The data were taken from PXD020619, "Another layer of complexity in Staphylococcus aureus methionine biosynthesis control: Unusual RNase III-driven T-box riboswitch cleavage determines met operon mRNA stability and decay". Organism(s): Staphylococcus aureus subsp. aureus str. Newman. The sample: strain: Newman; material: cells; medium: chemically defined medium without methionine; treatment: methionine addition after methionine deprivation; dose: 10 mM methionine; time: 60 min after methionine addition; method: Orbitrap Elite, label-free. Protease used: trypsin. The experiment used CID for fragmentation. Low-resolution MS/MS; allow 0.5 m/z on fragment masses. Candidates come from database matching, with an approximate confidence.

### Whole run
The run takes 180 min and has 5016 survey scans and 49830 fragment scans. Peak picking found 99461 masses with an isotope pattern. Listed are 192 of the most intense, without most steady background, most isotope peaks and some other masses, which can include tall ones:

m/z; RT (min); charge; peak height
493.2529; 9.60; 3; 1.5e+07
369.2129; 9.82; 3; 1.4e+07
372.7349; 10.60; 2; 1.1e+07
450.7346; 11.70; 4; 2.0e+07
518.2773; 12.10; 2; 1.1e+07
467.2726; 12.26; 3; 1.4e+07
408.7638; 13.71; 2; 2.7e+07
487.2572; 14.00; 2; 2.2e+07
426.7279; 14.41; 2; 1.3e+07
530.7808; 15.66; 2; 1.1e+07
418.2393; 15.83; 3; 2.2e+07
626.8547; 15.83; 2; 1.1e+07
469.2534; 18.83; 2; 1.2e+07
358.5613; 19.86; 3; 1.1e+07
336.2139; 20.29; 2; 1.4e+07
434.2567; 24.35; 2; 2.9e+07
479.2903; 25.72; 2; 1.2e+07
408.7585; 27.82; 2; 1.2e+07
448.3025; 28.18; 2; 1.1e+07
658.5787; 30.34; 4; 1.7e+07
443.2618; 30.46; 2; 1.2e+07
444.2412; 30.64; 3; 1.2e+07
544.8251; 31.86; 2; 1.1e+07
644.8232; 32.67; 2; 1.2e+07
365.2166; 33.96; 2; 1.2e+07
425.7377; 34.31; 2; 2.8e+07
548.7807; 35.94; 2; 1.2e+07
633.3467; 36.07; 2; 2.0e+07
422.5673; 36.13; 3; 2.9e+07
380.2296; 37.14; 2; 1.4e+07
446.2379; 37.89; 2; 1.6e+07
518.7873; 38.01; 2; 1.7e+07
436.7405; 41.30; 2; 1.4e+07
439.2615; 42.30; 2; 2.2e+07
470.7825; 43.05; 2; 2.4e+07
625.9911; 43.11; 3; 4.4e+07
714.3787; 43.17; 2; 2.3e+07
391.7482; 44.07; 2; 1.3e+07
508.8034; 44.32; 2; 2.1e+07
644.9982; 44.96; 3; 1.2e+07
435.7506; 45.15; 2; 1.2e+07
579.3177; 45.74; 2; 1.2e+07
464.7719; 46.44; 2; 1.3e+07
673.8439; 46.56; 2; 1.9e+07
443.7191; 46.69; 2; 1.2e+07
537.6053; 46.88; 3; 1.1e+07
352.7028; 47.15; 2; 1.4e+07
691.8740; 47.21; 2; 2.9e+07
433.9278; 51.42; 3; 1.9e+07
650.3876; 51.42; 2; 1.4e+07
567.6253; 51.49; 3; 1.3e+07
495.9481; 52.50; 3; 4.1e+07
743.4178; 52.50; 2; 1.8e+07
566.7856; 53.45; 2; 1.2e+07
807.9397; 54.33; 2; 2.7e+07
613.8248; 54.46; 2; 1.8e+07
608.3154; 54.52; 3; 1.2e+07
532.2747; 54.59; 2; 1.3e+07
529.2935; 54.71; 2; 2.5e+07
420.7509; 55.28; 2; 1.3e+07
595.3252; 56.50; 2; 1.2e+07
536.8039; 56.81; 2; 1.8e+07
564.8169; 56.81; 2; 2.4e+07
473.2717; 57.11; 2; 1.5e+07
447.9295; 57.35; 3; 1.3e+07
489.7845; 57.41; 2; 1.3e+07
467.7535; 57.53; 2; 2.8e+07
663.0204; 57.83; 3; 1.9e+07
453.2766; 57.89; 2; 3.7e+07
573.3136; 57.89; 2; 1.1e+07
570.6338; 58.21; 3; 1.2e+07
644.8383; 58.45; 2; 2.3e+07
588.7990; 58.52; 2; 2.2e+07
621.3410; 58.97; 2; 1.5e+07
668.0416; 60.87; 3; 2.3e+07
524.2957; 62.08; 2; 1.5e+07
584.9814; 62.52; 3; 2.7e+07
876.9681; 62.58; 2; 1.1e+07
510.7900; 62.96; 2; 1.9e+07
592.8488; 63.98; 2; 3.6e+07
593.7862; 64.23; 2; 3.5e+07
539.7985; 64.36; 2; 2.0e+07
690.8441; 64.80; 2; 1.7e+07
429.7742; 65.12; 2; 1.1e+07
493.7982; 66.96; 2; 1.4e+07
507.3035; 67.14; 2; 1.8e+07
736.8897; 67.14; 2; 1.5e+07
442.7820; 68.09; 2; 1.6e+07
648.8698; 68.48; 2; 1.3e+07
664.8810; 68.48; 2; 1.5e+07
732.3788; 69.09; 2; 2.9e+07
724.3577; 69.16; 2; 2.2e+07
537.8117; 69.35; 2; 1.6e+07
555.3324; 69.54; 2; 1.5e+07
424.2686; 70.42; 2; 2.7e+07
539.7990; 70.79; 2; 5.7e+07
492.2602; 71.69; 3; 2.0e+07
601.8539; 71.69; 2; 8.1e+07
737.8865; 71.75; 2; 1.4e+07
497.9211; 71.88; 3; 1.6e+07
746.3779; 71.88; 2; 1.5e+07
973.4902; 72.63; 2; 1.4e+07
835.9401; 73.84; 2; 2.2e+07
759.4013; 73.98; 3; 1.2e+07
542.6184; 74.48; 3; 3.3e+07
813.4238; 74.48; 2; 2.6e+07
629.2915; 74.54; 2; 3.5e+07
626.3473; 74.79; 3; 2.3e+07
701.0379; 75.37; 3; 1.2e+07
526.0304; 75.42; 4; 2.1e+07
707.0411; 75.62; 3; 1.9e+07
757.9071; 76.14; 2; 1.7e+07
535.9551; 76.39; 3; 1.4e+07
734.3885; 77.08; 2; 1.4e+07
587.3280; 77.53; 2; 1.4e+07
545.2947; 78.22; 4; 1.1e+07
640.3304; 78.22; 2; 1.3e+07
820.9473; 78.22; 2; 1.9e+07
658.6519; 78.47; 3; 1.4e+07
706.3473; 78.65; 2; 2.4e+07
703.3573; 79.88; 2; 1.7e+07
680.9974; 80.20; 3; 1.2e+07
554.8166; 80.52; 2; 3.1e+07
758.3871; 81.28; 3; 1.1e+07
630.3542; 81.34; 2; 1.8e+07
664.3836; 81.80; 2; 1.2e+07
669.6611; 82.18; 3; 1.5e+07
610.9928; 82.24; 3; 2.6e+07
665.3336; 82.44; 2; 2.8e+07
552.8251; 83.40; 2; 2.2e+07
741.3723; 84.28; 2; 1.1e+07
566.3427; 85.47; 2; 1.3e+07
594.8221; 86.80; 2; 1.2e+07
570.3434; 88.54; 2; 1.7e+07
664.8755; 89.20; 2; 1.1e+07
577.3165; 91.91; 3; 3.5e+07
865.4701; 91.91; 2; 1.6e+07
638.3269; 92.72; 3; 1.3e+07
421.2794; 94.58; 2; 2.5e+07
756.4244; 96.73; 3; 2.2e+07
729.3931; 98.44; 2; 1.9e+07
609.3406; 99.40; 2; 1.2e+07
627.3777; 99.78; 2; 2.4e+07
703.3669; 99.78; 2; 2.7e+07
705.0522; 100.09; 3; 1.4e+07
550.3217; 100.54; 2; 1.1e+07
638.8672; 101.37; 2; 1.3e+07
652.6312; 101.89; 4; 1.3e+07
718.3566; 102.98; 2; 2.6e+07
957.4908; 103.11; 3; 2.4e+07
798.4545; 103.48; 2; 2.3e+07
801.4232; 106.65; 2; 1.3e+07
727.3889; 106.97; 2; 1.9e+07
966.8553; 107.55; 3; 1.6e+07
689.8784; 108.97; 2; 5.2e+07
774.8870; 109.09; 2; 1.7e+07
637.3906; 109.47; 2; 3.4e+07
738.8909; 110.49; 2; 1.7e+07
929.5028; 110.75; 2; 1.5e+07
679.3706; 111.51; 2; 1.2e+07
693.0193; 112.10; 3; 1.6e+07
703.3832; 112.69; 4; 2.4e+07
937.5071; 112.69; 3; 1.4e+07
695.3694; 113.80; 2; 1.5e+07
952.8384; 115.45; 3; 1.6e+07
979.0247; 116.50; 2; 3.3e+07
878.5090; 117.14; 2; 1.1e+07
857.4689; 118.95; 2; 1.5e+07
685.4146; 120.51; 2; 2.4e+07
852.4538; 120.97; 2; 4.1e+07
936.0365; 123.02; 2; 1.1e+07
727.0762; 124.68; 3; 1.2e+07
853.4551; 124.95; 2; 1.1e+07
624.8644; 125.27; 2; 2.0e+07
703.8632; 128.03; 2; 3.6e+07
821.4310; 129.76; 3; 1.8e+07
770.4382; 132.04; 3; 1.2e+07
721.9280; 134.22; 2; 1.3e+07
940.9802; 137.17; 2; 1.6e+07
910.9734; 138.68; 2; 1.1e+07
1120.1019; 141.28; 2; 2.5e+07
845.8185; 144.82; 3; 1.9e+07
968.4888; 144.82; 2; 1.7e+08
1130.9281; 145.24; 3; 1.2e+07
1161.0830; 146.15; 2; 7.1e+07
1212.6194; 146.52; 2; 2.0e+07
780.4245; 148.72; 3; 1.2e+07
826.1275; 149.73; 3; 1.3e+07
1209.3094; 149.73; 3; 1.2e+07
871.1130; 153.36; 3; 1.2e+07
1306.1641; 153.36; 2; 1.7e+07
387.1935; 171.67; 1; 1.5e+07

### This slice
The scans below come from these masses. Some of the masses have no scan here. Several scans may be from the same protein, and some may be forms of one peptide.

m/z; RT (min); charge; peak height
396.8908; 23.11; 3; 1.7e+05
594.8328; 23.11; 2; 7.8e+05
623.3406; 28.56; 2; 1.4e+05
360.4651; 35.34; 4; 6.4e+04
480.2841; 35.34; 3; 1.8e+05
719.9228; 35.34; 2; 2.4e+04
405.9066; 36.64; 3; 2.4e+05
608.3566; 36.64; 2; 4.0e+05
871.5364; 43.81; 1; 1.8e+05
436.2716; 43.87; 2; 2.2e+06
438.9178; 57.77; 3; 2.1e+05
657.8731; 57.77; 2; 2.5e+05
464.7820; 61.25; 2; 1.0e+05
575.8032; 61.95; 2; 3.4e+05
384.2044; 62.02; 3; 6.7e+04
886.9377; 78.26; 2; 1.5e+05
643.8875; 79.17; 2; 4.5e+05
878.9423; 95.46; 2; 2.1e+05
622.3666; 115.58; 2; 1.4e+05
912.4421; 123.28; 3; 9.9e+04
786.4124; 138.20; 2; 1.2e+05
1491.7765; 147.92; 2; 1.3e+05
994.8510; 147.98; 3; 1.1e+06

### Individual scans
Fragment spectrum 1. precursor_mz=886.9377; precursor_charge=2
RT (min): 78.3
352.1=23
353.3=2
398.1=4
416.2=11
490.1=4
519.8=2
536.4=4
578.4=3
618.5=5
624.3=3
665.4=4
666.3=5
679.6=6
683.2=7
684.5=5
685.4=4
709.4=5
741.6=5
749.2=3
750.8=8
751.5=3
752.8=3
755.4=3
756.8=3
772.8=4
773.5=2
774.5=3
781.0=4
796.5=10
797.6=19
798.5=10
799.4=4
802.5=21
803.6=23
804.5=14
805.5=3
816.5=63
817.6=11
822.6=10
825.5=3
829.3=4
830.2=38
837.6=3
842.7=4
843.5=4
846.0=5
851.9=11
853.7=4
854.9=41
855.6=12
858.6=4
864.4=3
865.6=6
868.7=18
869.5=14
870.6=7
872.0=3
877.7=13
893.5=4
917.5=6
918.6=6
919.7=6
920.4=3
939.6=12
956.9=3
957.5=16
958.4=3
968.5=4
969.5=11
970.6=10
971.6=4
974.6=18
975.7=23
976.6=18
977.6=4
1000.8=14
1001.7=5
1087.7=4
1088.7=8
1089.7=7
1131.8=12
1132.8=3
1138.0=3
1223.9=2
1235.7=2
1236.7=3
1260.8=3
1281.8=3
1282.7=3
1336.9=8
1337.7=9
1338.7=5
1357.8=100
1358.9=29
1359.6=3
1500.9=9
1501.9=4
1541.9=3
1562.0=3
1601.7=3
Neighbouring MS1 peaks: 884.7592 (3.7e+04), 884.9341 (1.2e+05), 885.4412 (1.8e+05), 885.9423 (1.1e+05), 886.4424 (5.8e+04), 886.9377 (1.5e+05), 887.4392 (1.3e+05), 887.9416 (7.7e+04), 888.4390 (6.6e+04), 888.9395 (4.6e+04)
Assignments: 618.5 y6, 816.5 y8 +PT, 1000.8 y10 +LA, 1131.8 y11 +M, 1260.8 y12 +E, 1357.8 y13 +P, 1562.0 y15 +GM[+15.9949], 830.2 y16++ +P, 416.2 b5, 773.5 b8 +PEM, 957.5 b10 +LA, 1541.9 b16, 624.3 b7-H2O, 755.4 b8-H2O, 939.6 b10-H2O, 817.6 y8 iso1, 958.4 b10 iso1, 1001.7 y10 iso1, 1132.8 y11 iso1, 1358.9 y13 iso1
Suggested sequence: GGPGM[+15.9949]PEMLAPTSSIVGR - 99%
From: Dihydroxy-acid dehydratase (ilvD, A6QIQ0)

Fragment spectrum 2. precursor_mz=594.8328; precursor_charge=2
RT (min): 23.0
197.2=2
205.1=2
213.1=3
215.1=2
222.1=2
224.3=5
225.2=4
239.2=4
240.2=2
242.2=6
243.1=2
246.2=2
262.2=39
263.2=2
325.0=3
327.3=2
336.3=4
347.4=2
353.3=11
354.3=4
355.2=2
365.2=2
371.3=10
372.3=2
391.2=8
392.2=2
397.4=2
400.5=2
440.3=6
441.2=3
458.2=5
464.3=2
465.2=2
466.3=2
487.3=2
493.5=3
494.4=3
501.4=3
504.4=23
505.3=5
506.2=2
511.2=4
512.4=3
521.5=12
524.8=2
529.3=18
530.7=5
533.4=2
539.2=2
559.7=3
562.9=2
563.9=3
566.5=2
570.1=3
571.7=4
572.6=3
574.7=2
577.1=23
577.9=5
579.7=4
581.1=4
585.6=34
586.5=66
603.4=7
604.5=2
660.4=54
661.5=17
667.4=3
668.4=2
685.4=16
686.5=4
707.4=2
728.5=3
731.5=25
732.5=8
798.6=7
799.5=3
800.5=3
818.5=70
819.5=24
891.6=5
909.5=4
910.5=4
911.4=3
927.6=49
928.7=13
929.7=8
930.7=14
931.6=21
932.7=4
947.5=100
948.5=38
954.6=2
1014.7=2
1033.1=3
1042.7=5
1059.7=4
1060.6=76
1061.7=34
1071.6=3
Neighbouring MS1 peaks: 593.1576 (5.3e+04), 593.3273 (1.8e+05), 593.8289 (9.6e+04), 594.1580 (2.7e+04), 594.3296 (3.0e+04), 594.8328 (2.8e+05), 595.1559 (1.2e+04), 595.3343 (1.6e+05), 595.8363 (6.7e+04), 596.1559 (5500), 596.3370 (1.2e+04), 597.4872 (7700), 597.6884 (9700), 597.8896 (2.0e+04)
Assignments: 262.2 y2 +SR, 391.2 y3 +E, 504.4 y4 +I, 603.4 y5 +V, 660.4 y6 +G, 731.5 y7 +A, 818.5 y8 +S, 947.5 y9 +E, 1060.6 y10 +L, 242.2 b2 +KL, 371.3 b3 +E, 458.2 b4 +S, 529.3 b5 +A, 685.4 b7 +GV, 798.6 b8 +I, 927.6 b9 +E, 1014.7 b10 +S, 487.3 y4-NH3, 1042.7 y10-H2O, 224.3 b2-H2O, 353.3 b3-H2O, 440.3 b4-H2O, 667.4 b7-H2O, 909.5 b9-H2O, 910.5 b9-NH3, 585.6 precursor-H2O++, 372.3 b3 iso1, 392.2 y3 iso1, 505.3 y4 iso1, 604.5 y5 iso1, 661.5 y6 iso1, 686.5 b7 iso1, 732.5 y7 iso1, 799.5 b8 iso1, 819.5 y8 iso1, 928.7 b9 iso1, 948.5 y9 iso1, 1061.7 y10 iso1
Suggested sequence: KLESAGVIESR - 99%
From: Global transcriptional regulator CodY (codY, A6QGF5)

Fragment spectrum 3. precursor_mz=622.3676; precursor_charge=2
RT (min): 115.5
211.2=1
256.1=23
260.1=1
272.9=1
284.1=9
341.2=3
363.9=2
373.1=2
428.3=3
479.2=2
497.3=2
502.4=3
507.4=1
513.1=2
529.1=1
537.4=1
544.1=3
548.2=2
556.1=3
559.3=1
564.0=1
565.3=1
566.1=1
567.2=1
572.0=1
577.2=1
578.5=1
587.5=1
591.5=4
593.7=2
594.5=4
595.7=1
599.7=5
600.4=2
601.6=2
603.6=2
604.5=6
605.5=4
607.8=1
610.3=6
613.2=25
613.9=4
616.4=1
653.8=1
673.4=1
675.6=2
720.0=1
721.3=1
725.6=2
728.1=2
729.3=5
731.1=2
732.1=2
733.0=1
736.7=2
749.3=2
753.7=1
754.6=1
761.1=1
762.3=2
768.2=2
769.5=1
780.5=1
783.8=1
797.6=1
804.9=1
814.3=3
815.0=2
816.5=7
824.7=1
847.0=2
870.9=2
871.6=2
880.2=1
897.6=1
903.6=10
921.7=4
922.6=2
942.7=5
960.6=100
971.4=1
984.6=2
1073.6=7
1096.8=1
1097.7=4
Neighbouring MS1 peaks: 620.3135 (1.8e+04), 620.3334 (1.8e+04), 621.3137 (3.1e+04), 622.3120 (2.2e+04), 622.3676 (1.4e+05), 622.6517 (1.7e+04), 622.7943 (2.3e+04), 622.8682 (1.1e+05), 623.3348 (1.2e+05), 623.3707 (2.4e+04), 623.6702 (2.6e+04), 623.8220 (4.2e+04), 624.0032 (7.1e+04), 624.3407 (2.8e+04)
Assignments: 502.4 y4, 816.5 y7 +SLN, 903.6 y8 +S, 960.6 y9 +G, 1073.6 y10 +L, 284.1 b2 +[+57.0215]-IL, 341.2 b3 +G, 428.3 b4 +S, 871.6 b8, 984.6 b9 +L, 1097.7 b10 +L, 942.7 y9-H2O, 610.3 b6-H2O, 256.1 a2, 613.2 precursor-H2O++
Suggested sequence: [+57.0215]-ILGSSLNELLK - 85%
From: Global transcriptional regulator CodY (codY, A6QGF5)

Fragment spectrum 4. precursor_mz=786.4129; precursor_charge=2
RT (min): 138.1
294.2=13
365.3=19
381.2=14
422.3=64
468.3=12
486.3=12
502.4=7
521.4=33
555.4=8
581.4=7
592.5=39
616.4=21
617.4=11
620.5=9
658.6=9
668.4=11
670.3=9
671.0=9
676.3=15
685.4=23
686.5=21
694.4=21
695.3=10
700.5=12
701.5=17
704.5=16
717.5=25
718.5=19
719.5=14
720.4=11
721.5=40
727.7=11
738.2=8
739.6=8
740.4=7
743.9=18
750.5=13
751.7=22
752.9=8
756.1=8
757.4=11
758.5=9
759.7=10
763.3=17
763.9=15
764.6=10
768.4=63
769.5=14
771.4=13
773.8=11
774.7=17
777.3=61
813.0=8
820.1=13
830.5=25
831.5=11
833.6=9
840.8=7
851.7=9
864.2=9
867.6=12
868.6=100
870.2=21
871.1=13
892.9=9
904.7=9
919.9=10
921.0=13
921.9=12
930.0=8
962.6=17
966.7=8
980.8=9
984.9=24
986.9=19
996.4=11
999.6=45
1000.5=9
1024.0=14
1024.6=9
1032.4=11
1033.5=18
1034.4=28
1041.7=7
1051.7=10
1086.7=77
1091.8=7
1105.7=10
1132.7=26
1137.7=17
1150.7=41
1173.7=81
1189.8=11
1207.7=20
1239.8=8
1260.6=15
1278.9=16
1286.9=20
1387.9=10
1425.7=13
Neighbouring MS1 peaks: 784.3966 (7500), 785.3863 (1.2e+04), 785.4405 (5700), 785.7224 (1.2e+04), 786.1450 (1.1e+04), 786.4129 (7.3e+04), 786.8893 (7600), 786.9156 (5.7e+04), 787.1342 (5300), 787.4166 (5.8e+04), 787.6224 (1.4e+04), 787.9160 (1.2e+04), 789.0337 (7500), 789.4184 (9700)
Assignments: 294.2 y2 +FK, 365.3 y3 +A, 422.3 y4 +G, 521.4 y5 +V, 592.5 y6 +A, 721.5 y7 +E, 868.6 y8 +F, 999.6 y9 +M, 1086.7 y10 +S, 1173.7 y11 +S, 1387.9 y13 +TL, 694.4 y13++, 486.3 b5, 704.5 b7 +SM, 1150.7 b11, 1207.7 b12 +G, 1425.7 b14 +AF, 468.3 b5-H2O, 555.4 b6-H2O, 833.6 b8-H2O, 962.6 b9-H2O, 1132.7 b11-H2O, 1189.8 b12-H2O, 1260.6 b13-H2O, 777.3 precursor-H2O++, 1000.5 y9 iso1
Suggested sequence: ALTLSSMFEAVGAFK - 99%
From: Dihydroxy-acid dehydratase (ilvD, A6QIQ0)

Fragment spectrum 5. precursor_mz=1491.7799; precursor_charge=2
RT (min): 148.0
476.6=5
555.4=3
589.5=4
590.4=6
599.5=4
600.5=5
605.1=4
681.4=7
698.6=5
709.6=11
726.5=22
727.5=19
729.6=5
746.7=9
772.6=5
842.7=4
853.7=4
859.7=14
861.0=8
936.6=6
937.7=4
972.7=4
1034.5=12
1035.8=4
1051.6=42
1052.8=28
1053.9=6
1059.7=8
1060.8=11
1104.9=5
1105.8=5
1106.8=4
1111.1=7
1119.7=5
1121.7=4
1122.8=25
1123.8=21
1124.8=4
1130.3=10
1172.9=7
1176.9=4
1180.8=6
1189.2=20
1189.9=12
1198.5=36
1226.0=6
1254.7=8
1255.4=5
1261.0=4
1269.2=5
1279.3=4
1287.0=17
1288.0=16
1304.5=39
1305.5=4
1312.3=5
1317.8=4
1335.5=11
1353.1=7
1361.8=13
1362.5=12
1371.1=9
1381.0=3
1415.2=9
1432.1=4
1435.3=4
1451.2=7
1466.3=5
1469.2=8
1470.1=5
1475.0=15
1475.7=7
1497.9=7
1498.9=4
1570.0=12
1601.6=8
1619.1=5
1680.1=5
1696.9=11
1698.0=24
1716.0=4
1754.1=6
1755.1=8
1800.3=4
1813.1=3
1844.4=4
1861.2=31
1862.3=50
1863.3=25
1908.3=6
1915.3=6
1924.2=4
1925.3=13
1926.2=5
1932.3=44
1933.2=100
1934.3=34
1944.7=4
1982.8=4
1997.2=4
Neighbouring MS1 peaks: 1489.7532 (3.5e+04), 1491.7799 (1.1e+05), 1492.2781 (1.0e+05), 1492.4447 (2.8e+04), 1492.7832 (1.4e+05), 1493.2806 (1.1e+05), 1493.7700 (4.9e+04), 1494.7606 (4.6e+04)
Assignments: 599.5 y6, 746.7 y7 +F, 859.7 y8 +L, 972.7 y9 +I, 1059.7 y10 +S, 1172.9 y11 +L, 1287.0 y13 +GG, 1861.2 y18, 1932.3 y19 +A, 589.5 b5, 726.5 b6 +H, 936.6 b8 +PL, 1051.6 b9 +D, 1122.8 b10 +A, 1497.9 b13 +PYD, 1696.9 b15 +AQ, 1754.1 b16 +G, 1924.2 b18 +GL, 729.6 y7-NH3, 842.7 y8-NH3, 709.6 b6-NH3, 1104.9 b10-H2O, 698.6 a6, 937.7 b8 iso1, 1052.8 b9 iso1, 1123.8 b10 iso1, 1288.0 y13 iso1, 1498.9 b13 iso1, 1755.1 b16 iso1
Suggested sequence: NFDVIHPLDAPYDAQGGLSILFGNIAPK - 90%
From: Dihydroxy-acid dehydratase (ilvD, A6QIQ0)

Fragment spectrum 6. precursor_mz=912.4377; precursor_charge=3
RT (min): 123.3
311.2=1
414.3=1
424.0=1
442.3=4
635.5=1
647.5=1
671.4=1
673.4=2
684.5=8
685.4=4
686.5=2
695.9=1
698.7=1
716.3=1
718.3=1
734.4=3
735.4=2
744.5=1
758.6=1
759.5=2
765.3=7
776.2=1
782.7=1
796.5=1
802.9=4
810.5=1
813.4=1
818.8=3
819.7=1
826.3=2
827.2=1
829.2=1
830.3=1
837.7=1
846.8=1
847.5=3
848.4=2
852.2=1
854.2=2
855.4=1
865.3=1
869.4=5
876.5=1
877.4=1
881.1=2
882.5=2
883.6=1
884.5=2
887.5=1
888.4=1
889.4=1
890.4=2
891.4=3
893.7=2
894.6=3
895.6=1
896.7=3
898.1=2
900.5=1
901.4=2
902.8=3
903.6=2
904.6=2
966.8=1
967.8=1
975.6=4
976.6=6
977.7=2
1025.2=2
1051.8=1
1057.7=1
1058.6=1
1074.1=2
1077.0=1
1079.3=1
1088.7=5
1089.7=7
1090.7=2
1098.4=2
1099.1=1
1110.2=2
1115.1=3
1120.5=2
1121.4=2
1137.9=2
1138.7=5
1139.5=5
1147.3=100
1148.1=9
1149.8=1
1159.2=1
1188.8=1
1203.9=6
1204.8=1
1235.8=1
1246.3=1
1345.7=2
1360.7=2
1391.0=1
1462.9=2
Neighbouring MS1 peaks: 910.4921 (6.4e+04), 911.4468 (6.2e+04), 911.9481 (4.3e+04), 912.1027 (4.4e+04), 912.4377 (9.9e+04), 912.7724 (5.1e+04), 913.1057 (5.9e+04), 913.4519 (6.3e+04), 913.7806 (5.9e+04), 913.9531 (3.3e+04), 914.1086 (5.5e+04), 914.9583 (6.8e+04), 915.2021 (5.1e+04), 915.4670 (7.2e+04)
Assignments: 1025.2 y19++, 1147.3 y21++ +PF, 765.3 y21+++, 1203.9 y22++ +I, 802.9 y22+++, 869.4 y25+++ +AGA, 442.3 b5, 1089.7 y20-H2O++
Suggested sequence: EAGAIPFEFNTIGVDDGIAM[+15.9949]GHIGMR with an M+1 precursor - 15%; or EAGAIPFEFNTIGVDDGIAMGHIGM[+15.9949]R with an M+1 precursor - 10%; or EAGAIP[+15.9949]FEFNTIGVDDGIAMGHIGMR with an M+1 precursor - 5%
Localization is not certain.
From: Dihydroxy-acid dehydratase (ilvD, A6QIQ0), if the peptide is right

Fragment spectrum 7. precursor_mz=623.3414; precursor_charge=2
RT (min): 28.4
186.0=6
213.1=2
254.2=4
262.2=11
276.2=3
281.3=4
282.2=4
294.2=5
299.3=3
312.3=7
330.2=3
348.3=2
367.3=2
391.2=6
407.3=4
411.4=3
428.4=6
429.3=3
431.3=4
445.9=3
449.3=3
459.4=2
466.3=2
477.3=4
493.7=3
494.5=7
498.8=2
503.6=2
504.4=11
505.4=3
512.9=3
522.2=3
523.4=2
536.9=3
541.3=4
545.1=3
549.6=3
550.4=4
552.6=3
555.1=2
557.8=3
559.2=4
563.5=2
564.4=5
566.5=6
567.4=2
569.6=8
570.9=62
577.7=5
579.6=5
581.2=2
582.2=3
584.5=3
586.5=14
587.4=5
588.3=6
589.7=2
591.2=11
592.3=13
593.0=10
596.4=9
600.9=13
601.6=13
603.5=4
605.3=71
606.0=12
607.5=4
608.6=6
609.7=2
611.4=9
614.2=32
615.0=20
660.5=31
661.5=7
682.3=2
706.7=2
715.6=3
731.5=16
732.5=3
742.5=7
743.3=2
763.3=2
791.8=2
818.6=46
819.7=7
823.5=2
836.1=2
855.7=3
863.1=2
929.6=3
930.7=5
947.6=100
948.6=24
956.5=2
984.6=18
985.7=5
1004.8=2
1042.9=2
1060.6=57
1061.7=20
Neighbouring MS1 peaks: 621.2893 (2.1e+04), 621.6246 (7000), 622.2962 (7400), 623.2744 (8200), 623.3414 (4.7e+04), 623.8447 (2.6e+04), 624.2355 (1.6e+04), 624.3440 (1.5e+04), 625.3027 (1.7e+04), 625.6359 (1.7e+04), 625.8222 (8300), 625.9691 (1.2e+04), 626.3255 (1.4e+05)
Against scan 2, this peptide measures about 57.02 Da heavier. Shared peaks include that scan's y3, y4, y5, y6, y7, y8, y9 and y10. Shifted by that mass: that scan's b2 to 299.3, b3 to 428.4, b5 to 586.5, b7 to 742.5, b9 to 984.6.
Assignments: 262.2 y2 +SR, 391.2 y3 +E, 504.4 y4 +I, 603.5 y5 +V, 660.5 y6 +G, 731.5 y7 +A, 818.6 y8 +S, 947.6 y9 +E, 1060.6 y10 +L, 299.3 b2 +[+57.0215]-KL, 428.4 b3 +E, 586.5 b5 +SA, 742.5 b7 +GV, 984.6 b9 +IE, 929.6 y9-H2O, 281.3 b2-H2O, 282.2 b2-NH3, 411.4 b3-NH3, 614.2 precursor-H2O++, 505.4 y4 iso1, 587.4 b5 iso1, 661.5 y6 iso1, 732.5 y7 iso1, 743.3 b7 iso1, 819.7 y8 iso1, 948.6 y9 iso1, 985.7 b9 iso1, 1061.7 y10 iso1
Suggested sequence: [+57.0215]-KLESAGVIESR - 55%; or K[+57.0215]LESAGVIESR - 35%
Localization is not certain.
From: Global transcriptional regulator CodY (codY, A6QGF5)

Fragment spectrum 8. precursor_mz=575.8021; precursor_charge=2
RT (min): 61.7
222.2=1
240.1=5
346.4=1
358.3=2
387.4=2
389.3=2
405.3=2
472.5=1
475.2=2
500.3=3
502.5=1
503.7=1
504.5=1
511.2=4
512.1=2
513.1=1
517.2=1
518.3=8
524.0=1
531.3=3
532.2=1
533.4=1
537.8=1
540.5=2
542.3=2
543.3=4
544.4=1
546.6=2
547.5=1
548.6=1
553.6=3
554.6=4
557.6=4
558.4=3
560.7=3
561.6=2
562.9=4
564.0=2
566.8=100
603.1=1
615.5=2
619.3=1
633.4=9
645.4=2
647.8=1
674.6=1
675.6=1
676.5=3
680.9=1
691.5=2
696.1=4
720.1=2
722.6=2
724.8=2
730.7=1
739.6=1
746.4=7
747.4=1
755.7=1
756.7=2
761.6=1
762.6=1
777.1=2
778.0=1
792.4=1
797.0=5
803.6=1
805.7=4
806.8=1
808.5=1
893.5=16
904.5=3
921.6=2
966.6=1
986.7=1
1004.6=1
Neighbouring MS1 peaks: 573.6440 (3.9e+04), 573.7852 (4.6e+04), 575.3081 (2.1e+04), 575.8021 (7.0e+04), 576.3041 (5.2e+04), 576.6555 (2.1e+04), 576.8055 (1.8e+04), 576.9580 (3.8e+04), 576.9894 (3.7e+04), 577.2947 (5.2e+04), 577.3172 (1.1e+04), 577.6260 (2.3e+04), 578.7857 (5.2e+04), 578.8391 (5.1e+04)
Assignments: 746.4 y6, 893.5 y7 +F, 405.3 b3 +EKF, 240.1 b2-H2O, 518.3 y4 or b4, 633.4 y5 or b5, 566.8 precursor-H2O++, 747.4 y6 iso1
Suggested sequence: EKFLDELEK - 99%
From: Global transcriptional regulator CodY (codY, A6QGF5)

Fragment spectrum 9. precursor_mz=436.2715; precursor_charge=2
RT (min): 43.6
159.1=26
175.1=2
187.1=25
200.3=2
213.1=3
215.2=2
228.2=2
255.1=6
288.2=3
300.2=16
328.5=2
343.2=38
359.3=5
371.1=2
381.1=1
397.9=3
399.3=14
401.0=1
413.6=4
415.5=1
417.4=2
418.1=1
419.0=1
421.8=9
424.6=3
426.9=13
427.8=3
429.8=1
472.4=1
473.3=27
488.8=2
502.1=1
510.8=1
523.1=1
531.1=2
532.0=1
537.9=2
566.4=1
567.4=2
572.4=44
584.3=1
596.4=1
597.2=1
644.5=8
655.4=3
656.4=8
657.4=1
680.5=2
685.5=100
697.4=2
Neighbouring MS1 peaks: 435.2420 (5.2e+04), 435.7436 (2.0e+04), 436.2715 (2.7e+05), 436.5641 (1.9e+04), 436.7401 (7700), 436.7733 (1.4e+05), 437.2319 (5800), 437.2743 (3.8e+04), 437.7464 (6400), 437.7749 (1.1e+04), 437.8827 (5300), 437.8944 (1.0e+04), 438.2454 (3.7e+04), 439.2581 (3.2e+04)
Assignments: 175.1 y1 +R, 288.2 y2 +L, 359.3 y3 +A, 473.3 y4 +N, 572.4 y5 +V, 685.5 y6 +I, 343.2 y6++, 187.1 b2 +SV, 300.2 b3 +I, 399.3 b4 +V, 567.4 b6-NH3, 159.1 a2
Suggested sequence: SVIVNALR - 99%
From: Global transcriptional regulator CodY (codY, A6QGF5)

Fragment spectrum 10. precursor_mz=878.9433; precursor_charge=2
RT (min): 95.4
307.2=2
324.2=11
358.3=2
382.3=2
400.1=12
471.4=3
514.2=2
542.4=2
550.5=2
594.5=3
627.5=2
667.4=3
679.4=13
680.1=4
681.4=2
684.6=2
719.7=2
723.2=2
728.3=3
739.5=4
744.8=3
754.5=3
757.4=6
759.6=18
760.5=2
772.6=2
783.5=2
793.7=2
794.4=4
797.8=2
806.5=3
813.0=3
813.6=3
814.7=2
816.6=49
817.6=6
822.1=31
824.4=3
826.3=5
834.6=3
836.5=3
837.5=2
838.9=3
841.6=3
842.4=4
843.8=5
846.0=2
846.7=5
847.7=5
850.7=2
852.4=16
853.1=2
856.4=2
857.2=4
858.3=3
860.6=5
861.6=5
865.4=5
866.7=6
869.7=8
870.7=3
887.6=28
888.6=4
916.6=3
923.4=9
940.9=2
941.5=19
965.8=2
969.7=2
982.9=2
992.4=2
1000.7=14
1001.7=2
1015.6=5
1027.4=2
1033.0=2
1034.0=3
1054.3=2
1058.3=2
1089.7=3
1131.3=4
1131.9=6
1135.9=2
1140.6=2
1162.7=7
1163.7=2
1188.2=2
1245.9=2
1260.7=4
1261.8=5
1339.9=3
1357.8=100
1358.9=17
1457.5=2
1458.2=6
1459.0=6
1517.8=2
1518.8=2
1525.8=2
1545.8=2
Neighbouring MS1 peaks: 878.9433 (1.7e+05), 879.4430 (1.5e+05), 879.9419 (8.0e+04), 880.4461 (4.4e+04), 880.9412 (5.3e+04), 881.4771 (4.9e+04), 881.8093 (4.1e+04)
Against scan 1, the neutral mass is about 15.99 Da lighter. The peaks in common include scan 1's y8, y10, y12 and y13. Moved by the same mass: that scan's b5 to 400.1, b8 to 757.4, b10 to 941.5, b16 to 1525.8, y15 to 1545.8.
Assignments: 816.6 y8, 887.6 y9 +A, 1000.7 y10 +L, 1260.7 y12 +EM, 1357.8 y13 +P, 679.4 y13++, 1545.8 y15 +GM, 822.1 y16++ +P, 400.1 b5, 757.4 b8 +PEM, 941.5 b10 +LA, 1525.8 b16, 1339.9 y13-H2O, 382.3 b5-H2O, 852.4 b9-H2O, 923.4 b10-H2O, 817.6 y8 iso1, 888.6 y9 iso1, 1001.7 y10 iso1, 1358.9 y13 iso1
Suggested sequence: GGPGMPEMLAPTSSIVGR - 99%
From: Dihydroxy-acid dehydratase (ilvD, A6QIQ0)

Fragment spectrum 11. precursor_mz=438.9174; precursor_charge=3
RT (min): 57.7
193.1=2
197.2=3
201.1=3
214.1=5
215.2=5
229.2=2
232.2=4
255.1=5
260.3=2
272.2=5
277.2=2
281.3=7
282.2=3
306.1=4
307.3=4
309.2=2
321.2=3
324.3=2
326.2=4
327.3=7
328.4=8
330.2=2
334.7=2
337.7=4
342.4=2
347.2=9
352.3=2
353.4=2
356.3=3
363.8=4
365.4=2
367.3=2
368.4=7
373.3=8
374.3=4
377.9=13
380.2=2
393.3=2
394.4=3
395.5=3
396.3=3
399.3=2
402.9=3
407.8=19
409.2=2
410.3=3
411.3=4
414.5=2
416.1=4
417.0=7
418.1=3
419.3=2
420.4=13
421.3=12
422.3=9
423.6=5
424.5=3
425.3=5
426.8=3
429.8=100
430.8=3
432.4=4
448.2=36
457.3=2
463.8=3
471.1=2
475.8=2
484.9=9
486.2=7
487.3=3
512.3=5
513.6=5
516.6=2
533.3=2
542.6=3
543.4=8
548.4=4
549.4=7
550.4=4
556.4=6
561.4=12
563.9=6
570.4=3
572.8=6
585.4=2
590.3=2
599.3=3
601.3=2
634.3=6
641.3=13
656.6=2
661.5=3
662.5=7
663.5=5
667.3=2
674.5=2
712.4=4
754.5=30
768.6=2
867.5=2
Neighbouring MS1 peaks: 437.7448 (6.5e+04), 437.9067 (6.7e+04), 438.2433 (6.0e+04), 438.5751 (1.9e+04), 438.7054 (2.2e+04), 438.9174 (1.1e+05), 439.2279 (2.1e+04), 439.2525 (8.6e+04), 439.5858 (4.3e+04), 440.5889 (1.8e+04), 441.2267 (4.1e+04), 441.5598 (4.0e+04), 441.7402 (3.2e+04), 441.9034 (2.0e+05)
Assignments: 232.2 y2 +GR, 347.2 y3 +D, 448.2 y4 +T, 561.4 y5 +I, 674.5 y6 +L, 373.3 y7++ +A, 420.4 y12+++, 356.3 b4, 570.4 b6 +DV, 641.3 b7 +A, 754.5 b8 +L, 377.9 b8++, 484.9 b10++ +IT, 543.4 y5-H2O
Suggested sequence: GLGKDVALITDGR - 99%
From: Dihydroxy-acid dehydratase (ilvD, A6QIQ0)

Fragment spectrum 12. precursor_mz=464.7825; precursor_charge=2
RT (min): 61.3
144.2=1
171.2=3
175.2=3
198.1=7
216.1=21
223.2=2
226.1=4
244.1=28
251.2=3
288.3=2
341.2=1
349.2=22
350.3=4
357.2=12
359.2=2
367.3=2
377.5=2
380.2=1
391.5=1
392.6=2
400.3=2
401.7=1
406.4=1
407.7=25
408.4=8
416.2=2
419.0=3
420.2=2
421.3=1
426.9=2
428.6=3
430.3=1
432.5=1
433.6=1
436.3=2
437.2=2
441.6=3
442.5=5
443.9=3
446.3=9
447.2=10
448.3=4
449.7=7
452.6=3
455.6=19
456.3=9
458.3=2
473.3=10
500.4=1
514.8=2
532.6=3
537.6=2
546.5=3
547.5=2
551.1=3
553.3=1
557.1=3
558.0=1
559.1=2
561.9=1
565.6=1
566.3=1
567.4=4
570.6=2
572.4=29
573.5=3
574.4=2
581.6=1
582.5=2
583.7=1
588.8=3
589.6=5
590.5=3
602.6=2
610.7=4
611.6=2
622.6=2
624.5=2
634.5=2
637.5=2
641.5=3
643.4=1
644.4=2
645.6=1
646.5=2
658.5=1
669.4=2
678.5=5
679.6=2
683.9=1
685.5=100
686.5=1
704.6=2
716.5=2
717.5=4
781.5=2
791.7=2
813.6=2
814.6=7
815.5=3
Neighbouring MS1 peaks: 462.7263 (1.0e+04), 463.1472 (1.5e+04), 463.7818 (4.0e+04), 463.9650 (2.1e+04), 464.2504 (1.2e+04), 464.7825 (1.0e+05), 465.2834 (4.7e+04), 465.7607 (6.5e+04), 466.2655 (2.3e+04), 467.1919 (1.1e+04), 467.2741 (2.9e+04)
Against scan 9, the neutral mass is about 57.02 Da heavier. Recurring here: scan 9's y1, y2, y4, y5 and y6. Moved by the same mass: scan 9's b2 to 244.1, b3 to 357.2.
Assignments: 175.2 y1 +R, 288.3 y2 +L, 473.3 y4 +NA, 572.4 y5 +V, 685.5 y6 +I, 244.1 b2 +[+57.0215]-SV, 357.2 b3 +I, 641.5 b6 +VNA, 226.1 b2-H2O, 216.1 a2, 455.6 precursor-H2O++, 573.5 y5 iso1, 686.5 y6 iso1
Suggested sequence: [+57.0215]-SVIVNALR - 65%
From: Global transcriptional regulator CodY (codY, A6QGF5), if the peptide is right

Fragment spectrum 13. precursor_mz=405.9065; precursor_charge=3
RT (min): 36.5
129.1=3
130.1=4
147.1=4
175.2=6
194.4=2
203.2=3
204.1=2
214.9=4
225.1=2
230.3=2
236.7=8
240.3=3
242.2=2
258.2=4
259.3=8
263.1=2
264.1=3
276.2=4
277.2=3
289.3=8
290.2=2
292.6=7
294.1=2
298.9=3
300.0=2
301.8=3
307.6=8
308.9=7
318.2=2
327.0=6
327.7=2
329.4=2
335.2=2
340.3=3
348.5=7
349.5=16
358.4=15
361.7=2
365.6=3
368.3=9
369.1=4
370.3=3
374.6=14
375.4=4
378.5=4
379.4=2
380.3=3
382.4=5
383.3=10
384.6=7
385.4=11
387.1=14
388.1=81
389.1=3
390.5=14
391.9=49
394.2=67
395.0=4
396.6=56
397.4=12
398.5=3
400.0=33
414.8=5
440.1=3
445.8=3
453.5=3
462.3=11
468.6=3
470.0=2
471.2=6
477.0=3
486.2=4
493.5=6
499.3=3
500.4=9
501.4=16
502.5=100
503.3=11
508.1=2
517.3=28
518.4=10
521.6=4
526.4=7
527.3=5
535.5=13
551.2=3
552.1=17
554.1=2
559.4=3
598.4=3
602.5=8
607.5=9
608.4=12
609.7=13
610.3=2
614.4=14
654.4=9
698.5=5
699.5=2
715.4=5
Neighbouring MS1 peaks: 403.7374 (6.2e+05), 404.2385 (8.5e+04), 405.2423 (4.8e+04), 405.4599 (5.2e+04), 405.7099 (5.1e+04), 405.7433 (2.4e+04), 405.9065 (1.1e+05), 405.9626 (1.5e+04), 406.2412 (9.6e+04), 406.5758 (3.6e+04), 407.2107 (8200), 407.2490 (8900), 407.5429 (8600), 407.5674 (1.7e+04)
Assignments: 147.1 y1 +K, 388.1 y3 +LQ, 501.4 y4 +L, 602.5 y5 +T, 387.1 b3 +TRE, 500.4 b4 +L, 614.4 b5 +N, 307.6 b5++, 715.4 b6 +T, 358.4 b6++, 535.5 b9++ +LLQ, 400.0 precursor-H2O+++, 389.1 y3 iso1
Suggested sequence: TRELNTLLQK - 99%
From: Global transcriptional regulator CodY (codY, A6QGF5)

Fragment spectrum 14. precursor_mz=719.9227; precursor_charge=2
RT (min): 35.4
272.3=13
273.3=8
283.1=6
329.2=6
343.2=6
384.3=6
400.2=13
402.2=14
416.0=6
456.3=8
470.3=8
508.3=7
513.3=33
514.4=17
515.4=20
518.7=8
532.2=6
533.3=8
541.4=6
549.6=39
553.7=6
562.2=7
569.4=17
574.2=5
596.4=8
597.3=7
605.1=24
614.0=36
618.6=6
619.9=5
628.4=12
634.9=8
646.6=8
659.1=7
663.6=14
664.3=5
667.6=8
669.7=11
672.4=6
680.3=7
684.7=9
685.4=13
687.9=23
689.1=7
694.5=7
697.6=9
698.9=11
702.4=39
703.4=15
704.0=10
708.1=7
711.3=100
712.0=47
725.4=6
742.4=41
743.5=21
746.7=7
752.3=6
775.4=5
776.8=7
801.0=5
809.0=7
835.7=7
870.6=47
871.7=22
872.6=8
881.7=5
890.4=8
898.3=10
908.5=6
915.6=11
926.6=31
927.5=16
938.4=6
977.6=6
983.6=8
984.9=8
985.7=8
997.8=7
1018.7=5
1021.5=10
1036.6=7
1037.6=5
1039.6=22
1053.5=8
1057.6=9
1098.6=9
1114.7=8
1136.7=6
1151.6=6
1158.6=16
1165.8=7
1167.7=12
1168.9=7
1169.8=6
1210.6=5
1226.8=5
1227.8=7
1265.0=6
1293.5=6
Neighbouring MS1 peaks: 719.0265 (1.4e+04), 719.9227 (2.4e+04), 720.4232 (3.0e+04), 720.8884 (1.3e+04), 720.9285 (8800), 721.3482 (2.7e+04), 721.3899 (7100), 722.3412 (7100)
Assignments: 272.3 y2 +PR, 400.2 y3 +K, 513.3 y4 +L, 628.4 y5 +D, 742.4 y6 +N, 870.6 y7 +K, 983.6 y8 +I, 549.6 y9++ +N, 1226.8 y10 +E, 614.0 y10++, 663.6 y11++ +V, 456.3 b4, 569.4 b5 +I, 697.6 b6 +K, 926.6 b8 +ND, 1039.6 b9 +L, 1167.7 b10 +K, 725.4 y6-NH3, 908.5 b8-H2O, 1021.5 b9-H2O, 541.4 a5, 711.3 precursor-H2O++, 743.5 y6 iso1, 871.7 y7 iso1, 927.5 b8 iso1
Suggested sequence: LVENIKNDLKPR - 85%; or LVENIKNDIKPR - 15%
The I/L forms fit the peaks equally well.
From: Dihydroxy-acid dehydratase (ilvD, A6QIQ0)

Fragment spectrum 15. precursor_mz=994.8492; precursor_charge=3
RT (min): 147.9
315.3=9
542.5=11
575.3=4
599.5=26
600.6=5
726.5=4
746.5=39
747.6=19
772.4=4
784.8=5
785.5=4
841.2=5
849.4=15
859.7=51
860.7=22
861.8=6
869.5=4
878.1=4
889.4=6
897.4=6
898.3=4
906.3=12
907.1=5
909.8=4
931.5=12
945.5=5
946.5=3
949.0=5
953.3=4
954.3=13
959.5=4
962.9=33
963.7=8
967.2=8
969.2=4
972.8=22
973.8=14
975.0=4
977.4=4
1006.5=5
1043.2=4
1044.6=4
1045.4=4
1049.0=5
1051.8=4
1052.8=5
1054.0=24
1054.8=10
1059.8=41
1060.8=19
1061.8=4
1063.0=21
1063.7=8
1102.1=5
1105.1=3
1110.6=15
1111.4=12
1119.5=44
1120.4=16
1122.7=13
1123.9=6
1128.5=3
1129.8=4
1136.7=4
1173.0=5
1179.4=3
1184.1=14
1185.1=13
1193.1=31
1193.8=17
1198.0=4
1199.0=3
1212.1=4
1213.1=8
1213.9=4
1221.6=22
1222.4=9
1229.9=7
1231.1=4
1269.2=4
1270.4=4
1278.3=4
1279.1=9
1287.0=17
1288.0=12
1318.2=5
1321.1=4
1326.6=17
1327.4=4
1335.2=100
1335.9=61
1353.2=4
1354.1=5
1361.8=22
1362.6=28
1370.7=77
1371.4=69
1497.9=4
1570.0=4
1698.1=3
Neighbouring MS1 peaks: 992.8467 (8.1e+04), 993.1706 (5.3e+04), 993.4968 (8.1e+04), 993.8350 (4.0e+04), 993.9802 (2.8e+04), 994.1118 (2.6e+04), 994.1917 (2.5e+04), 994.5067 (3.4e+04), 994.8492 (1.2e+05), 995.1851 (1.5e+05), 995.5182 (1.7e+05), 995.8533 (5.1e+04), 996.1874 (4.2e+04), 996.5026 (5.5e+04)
Same neutral mass as scan 5, in a different charge state and at about the same time. Recurring here: scan 5's b13, y6, y7, y8, y9, y10, y11 and y13.
Assignments: 315.3 y3 +APK, 542.5 y5 +NI, 599.5 y6 +G, 746.5 y7 +F, 859.7 y8 +L, 972.8 y9 +I, 1059.8 y10 +S, 1173.0 y11 +L, 1229.9 y12 +G, 1287.0 y13 +G, 931.5 y18++, 726.5 b6, 1122.7 b10, 1497.9 b13 +PYD, 849.4 b15++ +AQ, 906.3 b17++ +GG, 962.9 b18++ +L, 1063.0 b20++ +SI, 1119.5 b21++ +L, 1193.1 b22++ +F, 1278.3 b24++ +GN, 600.6 y6 iso1, 747.6 y7 iso1, 860.7 y8 iso1, 973.8 y9 iso1, 1060.8 y10 iso1, 1123.9 b10 iso1, 1231.1 y12 iso1, 1288.0 y13 iso1
Suggested sequence: NFDVIHPLDAPYDAQGGLSILFGNIAPK - 99%
From: Dihydroxy-acid dehydratase (ilvD, A6QIQ0)

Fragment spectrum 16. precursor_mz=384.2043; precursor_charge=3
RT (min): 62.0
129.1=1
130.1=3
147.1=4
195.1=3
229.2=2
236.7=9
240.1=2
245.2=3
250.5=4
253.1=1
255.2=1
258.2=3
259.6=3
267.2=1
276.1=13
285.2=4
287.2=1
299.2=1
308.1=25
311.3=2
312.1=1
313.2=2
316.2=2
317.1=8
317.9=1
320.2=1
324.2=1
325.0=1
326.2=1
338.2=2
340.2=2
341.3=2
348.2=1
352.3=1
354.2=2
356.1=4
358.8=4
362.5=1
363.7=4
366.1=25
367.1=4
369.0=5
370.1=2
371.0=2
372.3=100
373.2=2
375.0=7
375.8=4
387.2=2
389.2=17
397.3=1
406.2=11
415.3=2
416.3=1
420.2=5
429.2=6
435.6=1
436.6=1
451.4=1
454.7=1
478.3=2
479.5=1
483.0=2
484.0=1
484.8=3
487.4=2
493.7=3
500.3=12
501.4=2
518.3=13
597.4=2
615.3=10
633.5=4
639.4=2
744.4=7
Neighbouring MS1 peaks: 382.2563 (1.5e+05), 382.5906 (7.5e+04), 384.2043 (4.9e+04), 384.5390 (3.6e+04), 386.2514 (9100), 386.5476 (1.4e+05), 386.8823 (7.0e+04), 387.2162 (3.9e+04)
Assignments: 147.1 y1 +K, 276.1 y2 +E, 389.2 y3 +L, 195.1 y3++, 372.3 y3-NH3, 744.4 b6-H2O, 308.1 b5-H2O++ or y5-H2O++, 317.1 y5++ or b5++, 500.3 b4-H2O or y4-H2O, 518.3 y4 or b4, 615.3 b5-H2O or y5-H2O, 373.2 y3-NH3 iso1
Suggested sequence: EKFLDELEK - 99%
From: Global transcriptional regulator CodY (codY, A6QGF5)

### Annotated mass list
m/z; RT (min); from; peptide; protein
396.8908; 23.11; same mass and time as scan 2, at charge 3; KLESAGVIESR; codY
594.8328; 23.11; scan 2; KLESAGVIESR; codY
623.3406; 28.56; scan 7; [+57.0215]-KLESAGVIESR (site uncertain); codY
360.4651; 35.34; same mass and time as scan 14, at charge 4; LVENIKNDLKPR; ilvD
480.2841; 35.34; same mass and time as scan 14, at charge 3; LVENIKNDLKPR; ilvD
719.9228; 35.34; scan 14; LVENIKNDLKPR; ilvD
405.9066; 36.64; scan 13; TRELNTLLQK; codY
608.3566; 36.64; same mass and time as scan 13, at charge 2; TRELNTLLQK; codY
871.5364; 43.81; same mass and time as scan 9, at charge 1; SVIVNALR; codY
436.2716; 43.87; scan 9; SVIVNALR; codY
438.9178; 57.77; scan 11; GLGKDVALITDGR; ilvD
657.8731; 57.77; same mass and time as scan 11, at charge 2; GLGKDVALITDGR; ilvD
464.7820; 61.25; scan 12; [+57.0215]-SVIVNALR (uncertain); codY, if the peptide is right
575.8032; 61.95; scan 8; EKFLDELEK; codY
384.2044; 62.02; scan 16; EKFLDELEK; codY
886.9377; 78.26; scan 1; GGPGM[+15.9949]PEMLAPTSSIVGR; ilvD
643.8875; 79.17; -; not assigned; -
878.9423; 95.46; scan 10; GGPGMPEMLAPTSSIVGR; ilvD
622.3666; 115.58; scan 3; [+57.0215]-ILGSSLNELLK; codY
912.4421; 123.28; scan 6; EAGAIPFEFNTIGVDDGIAM[+15.9949]GHIGMR with an M+1 precursor (only a guess); ilvD, if the peptide is right
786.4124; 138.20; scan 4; ALTLSSMFEAVGAFK; ilvD
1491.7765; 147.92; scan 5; NFDVIHPLDAPYDAQGGLSILFGNIAPK; ilvD
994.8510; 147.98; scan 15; NFDVIHPLDAPYDAQGGLSILFGNIAPK; ilvD

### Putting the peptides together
- Scans 1, 4, 5, 10, 11, 14 and 15: 5 peptides of Dihydroxy-acid dehydratase (ilvD, A6QIQ0). These scans cover residues 157-171, 238-249, 360-387 and 440-470 of its 562 residues. Scan 6 may belong here too.
- Scans 2, 3, 7, 8, 9, 13 and 16: 5 peptides of Global transcriptional regulator CodY (codY, A6QGF5). These scans cover residues 7-16, 48-58, 215-233 and 247-255 of its 257 residues. Scan 12 may belong here too.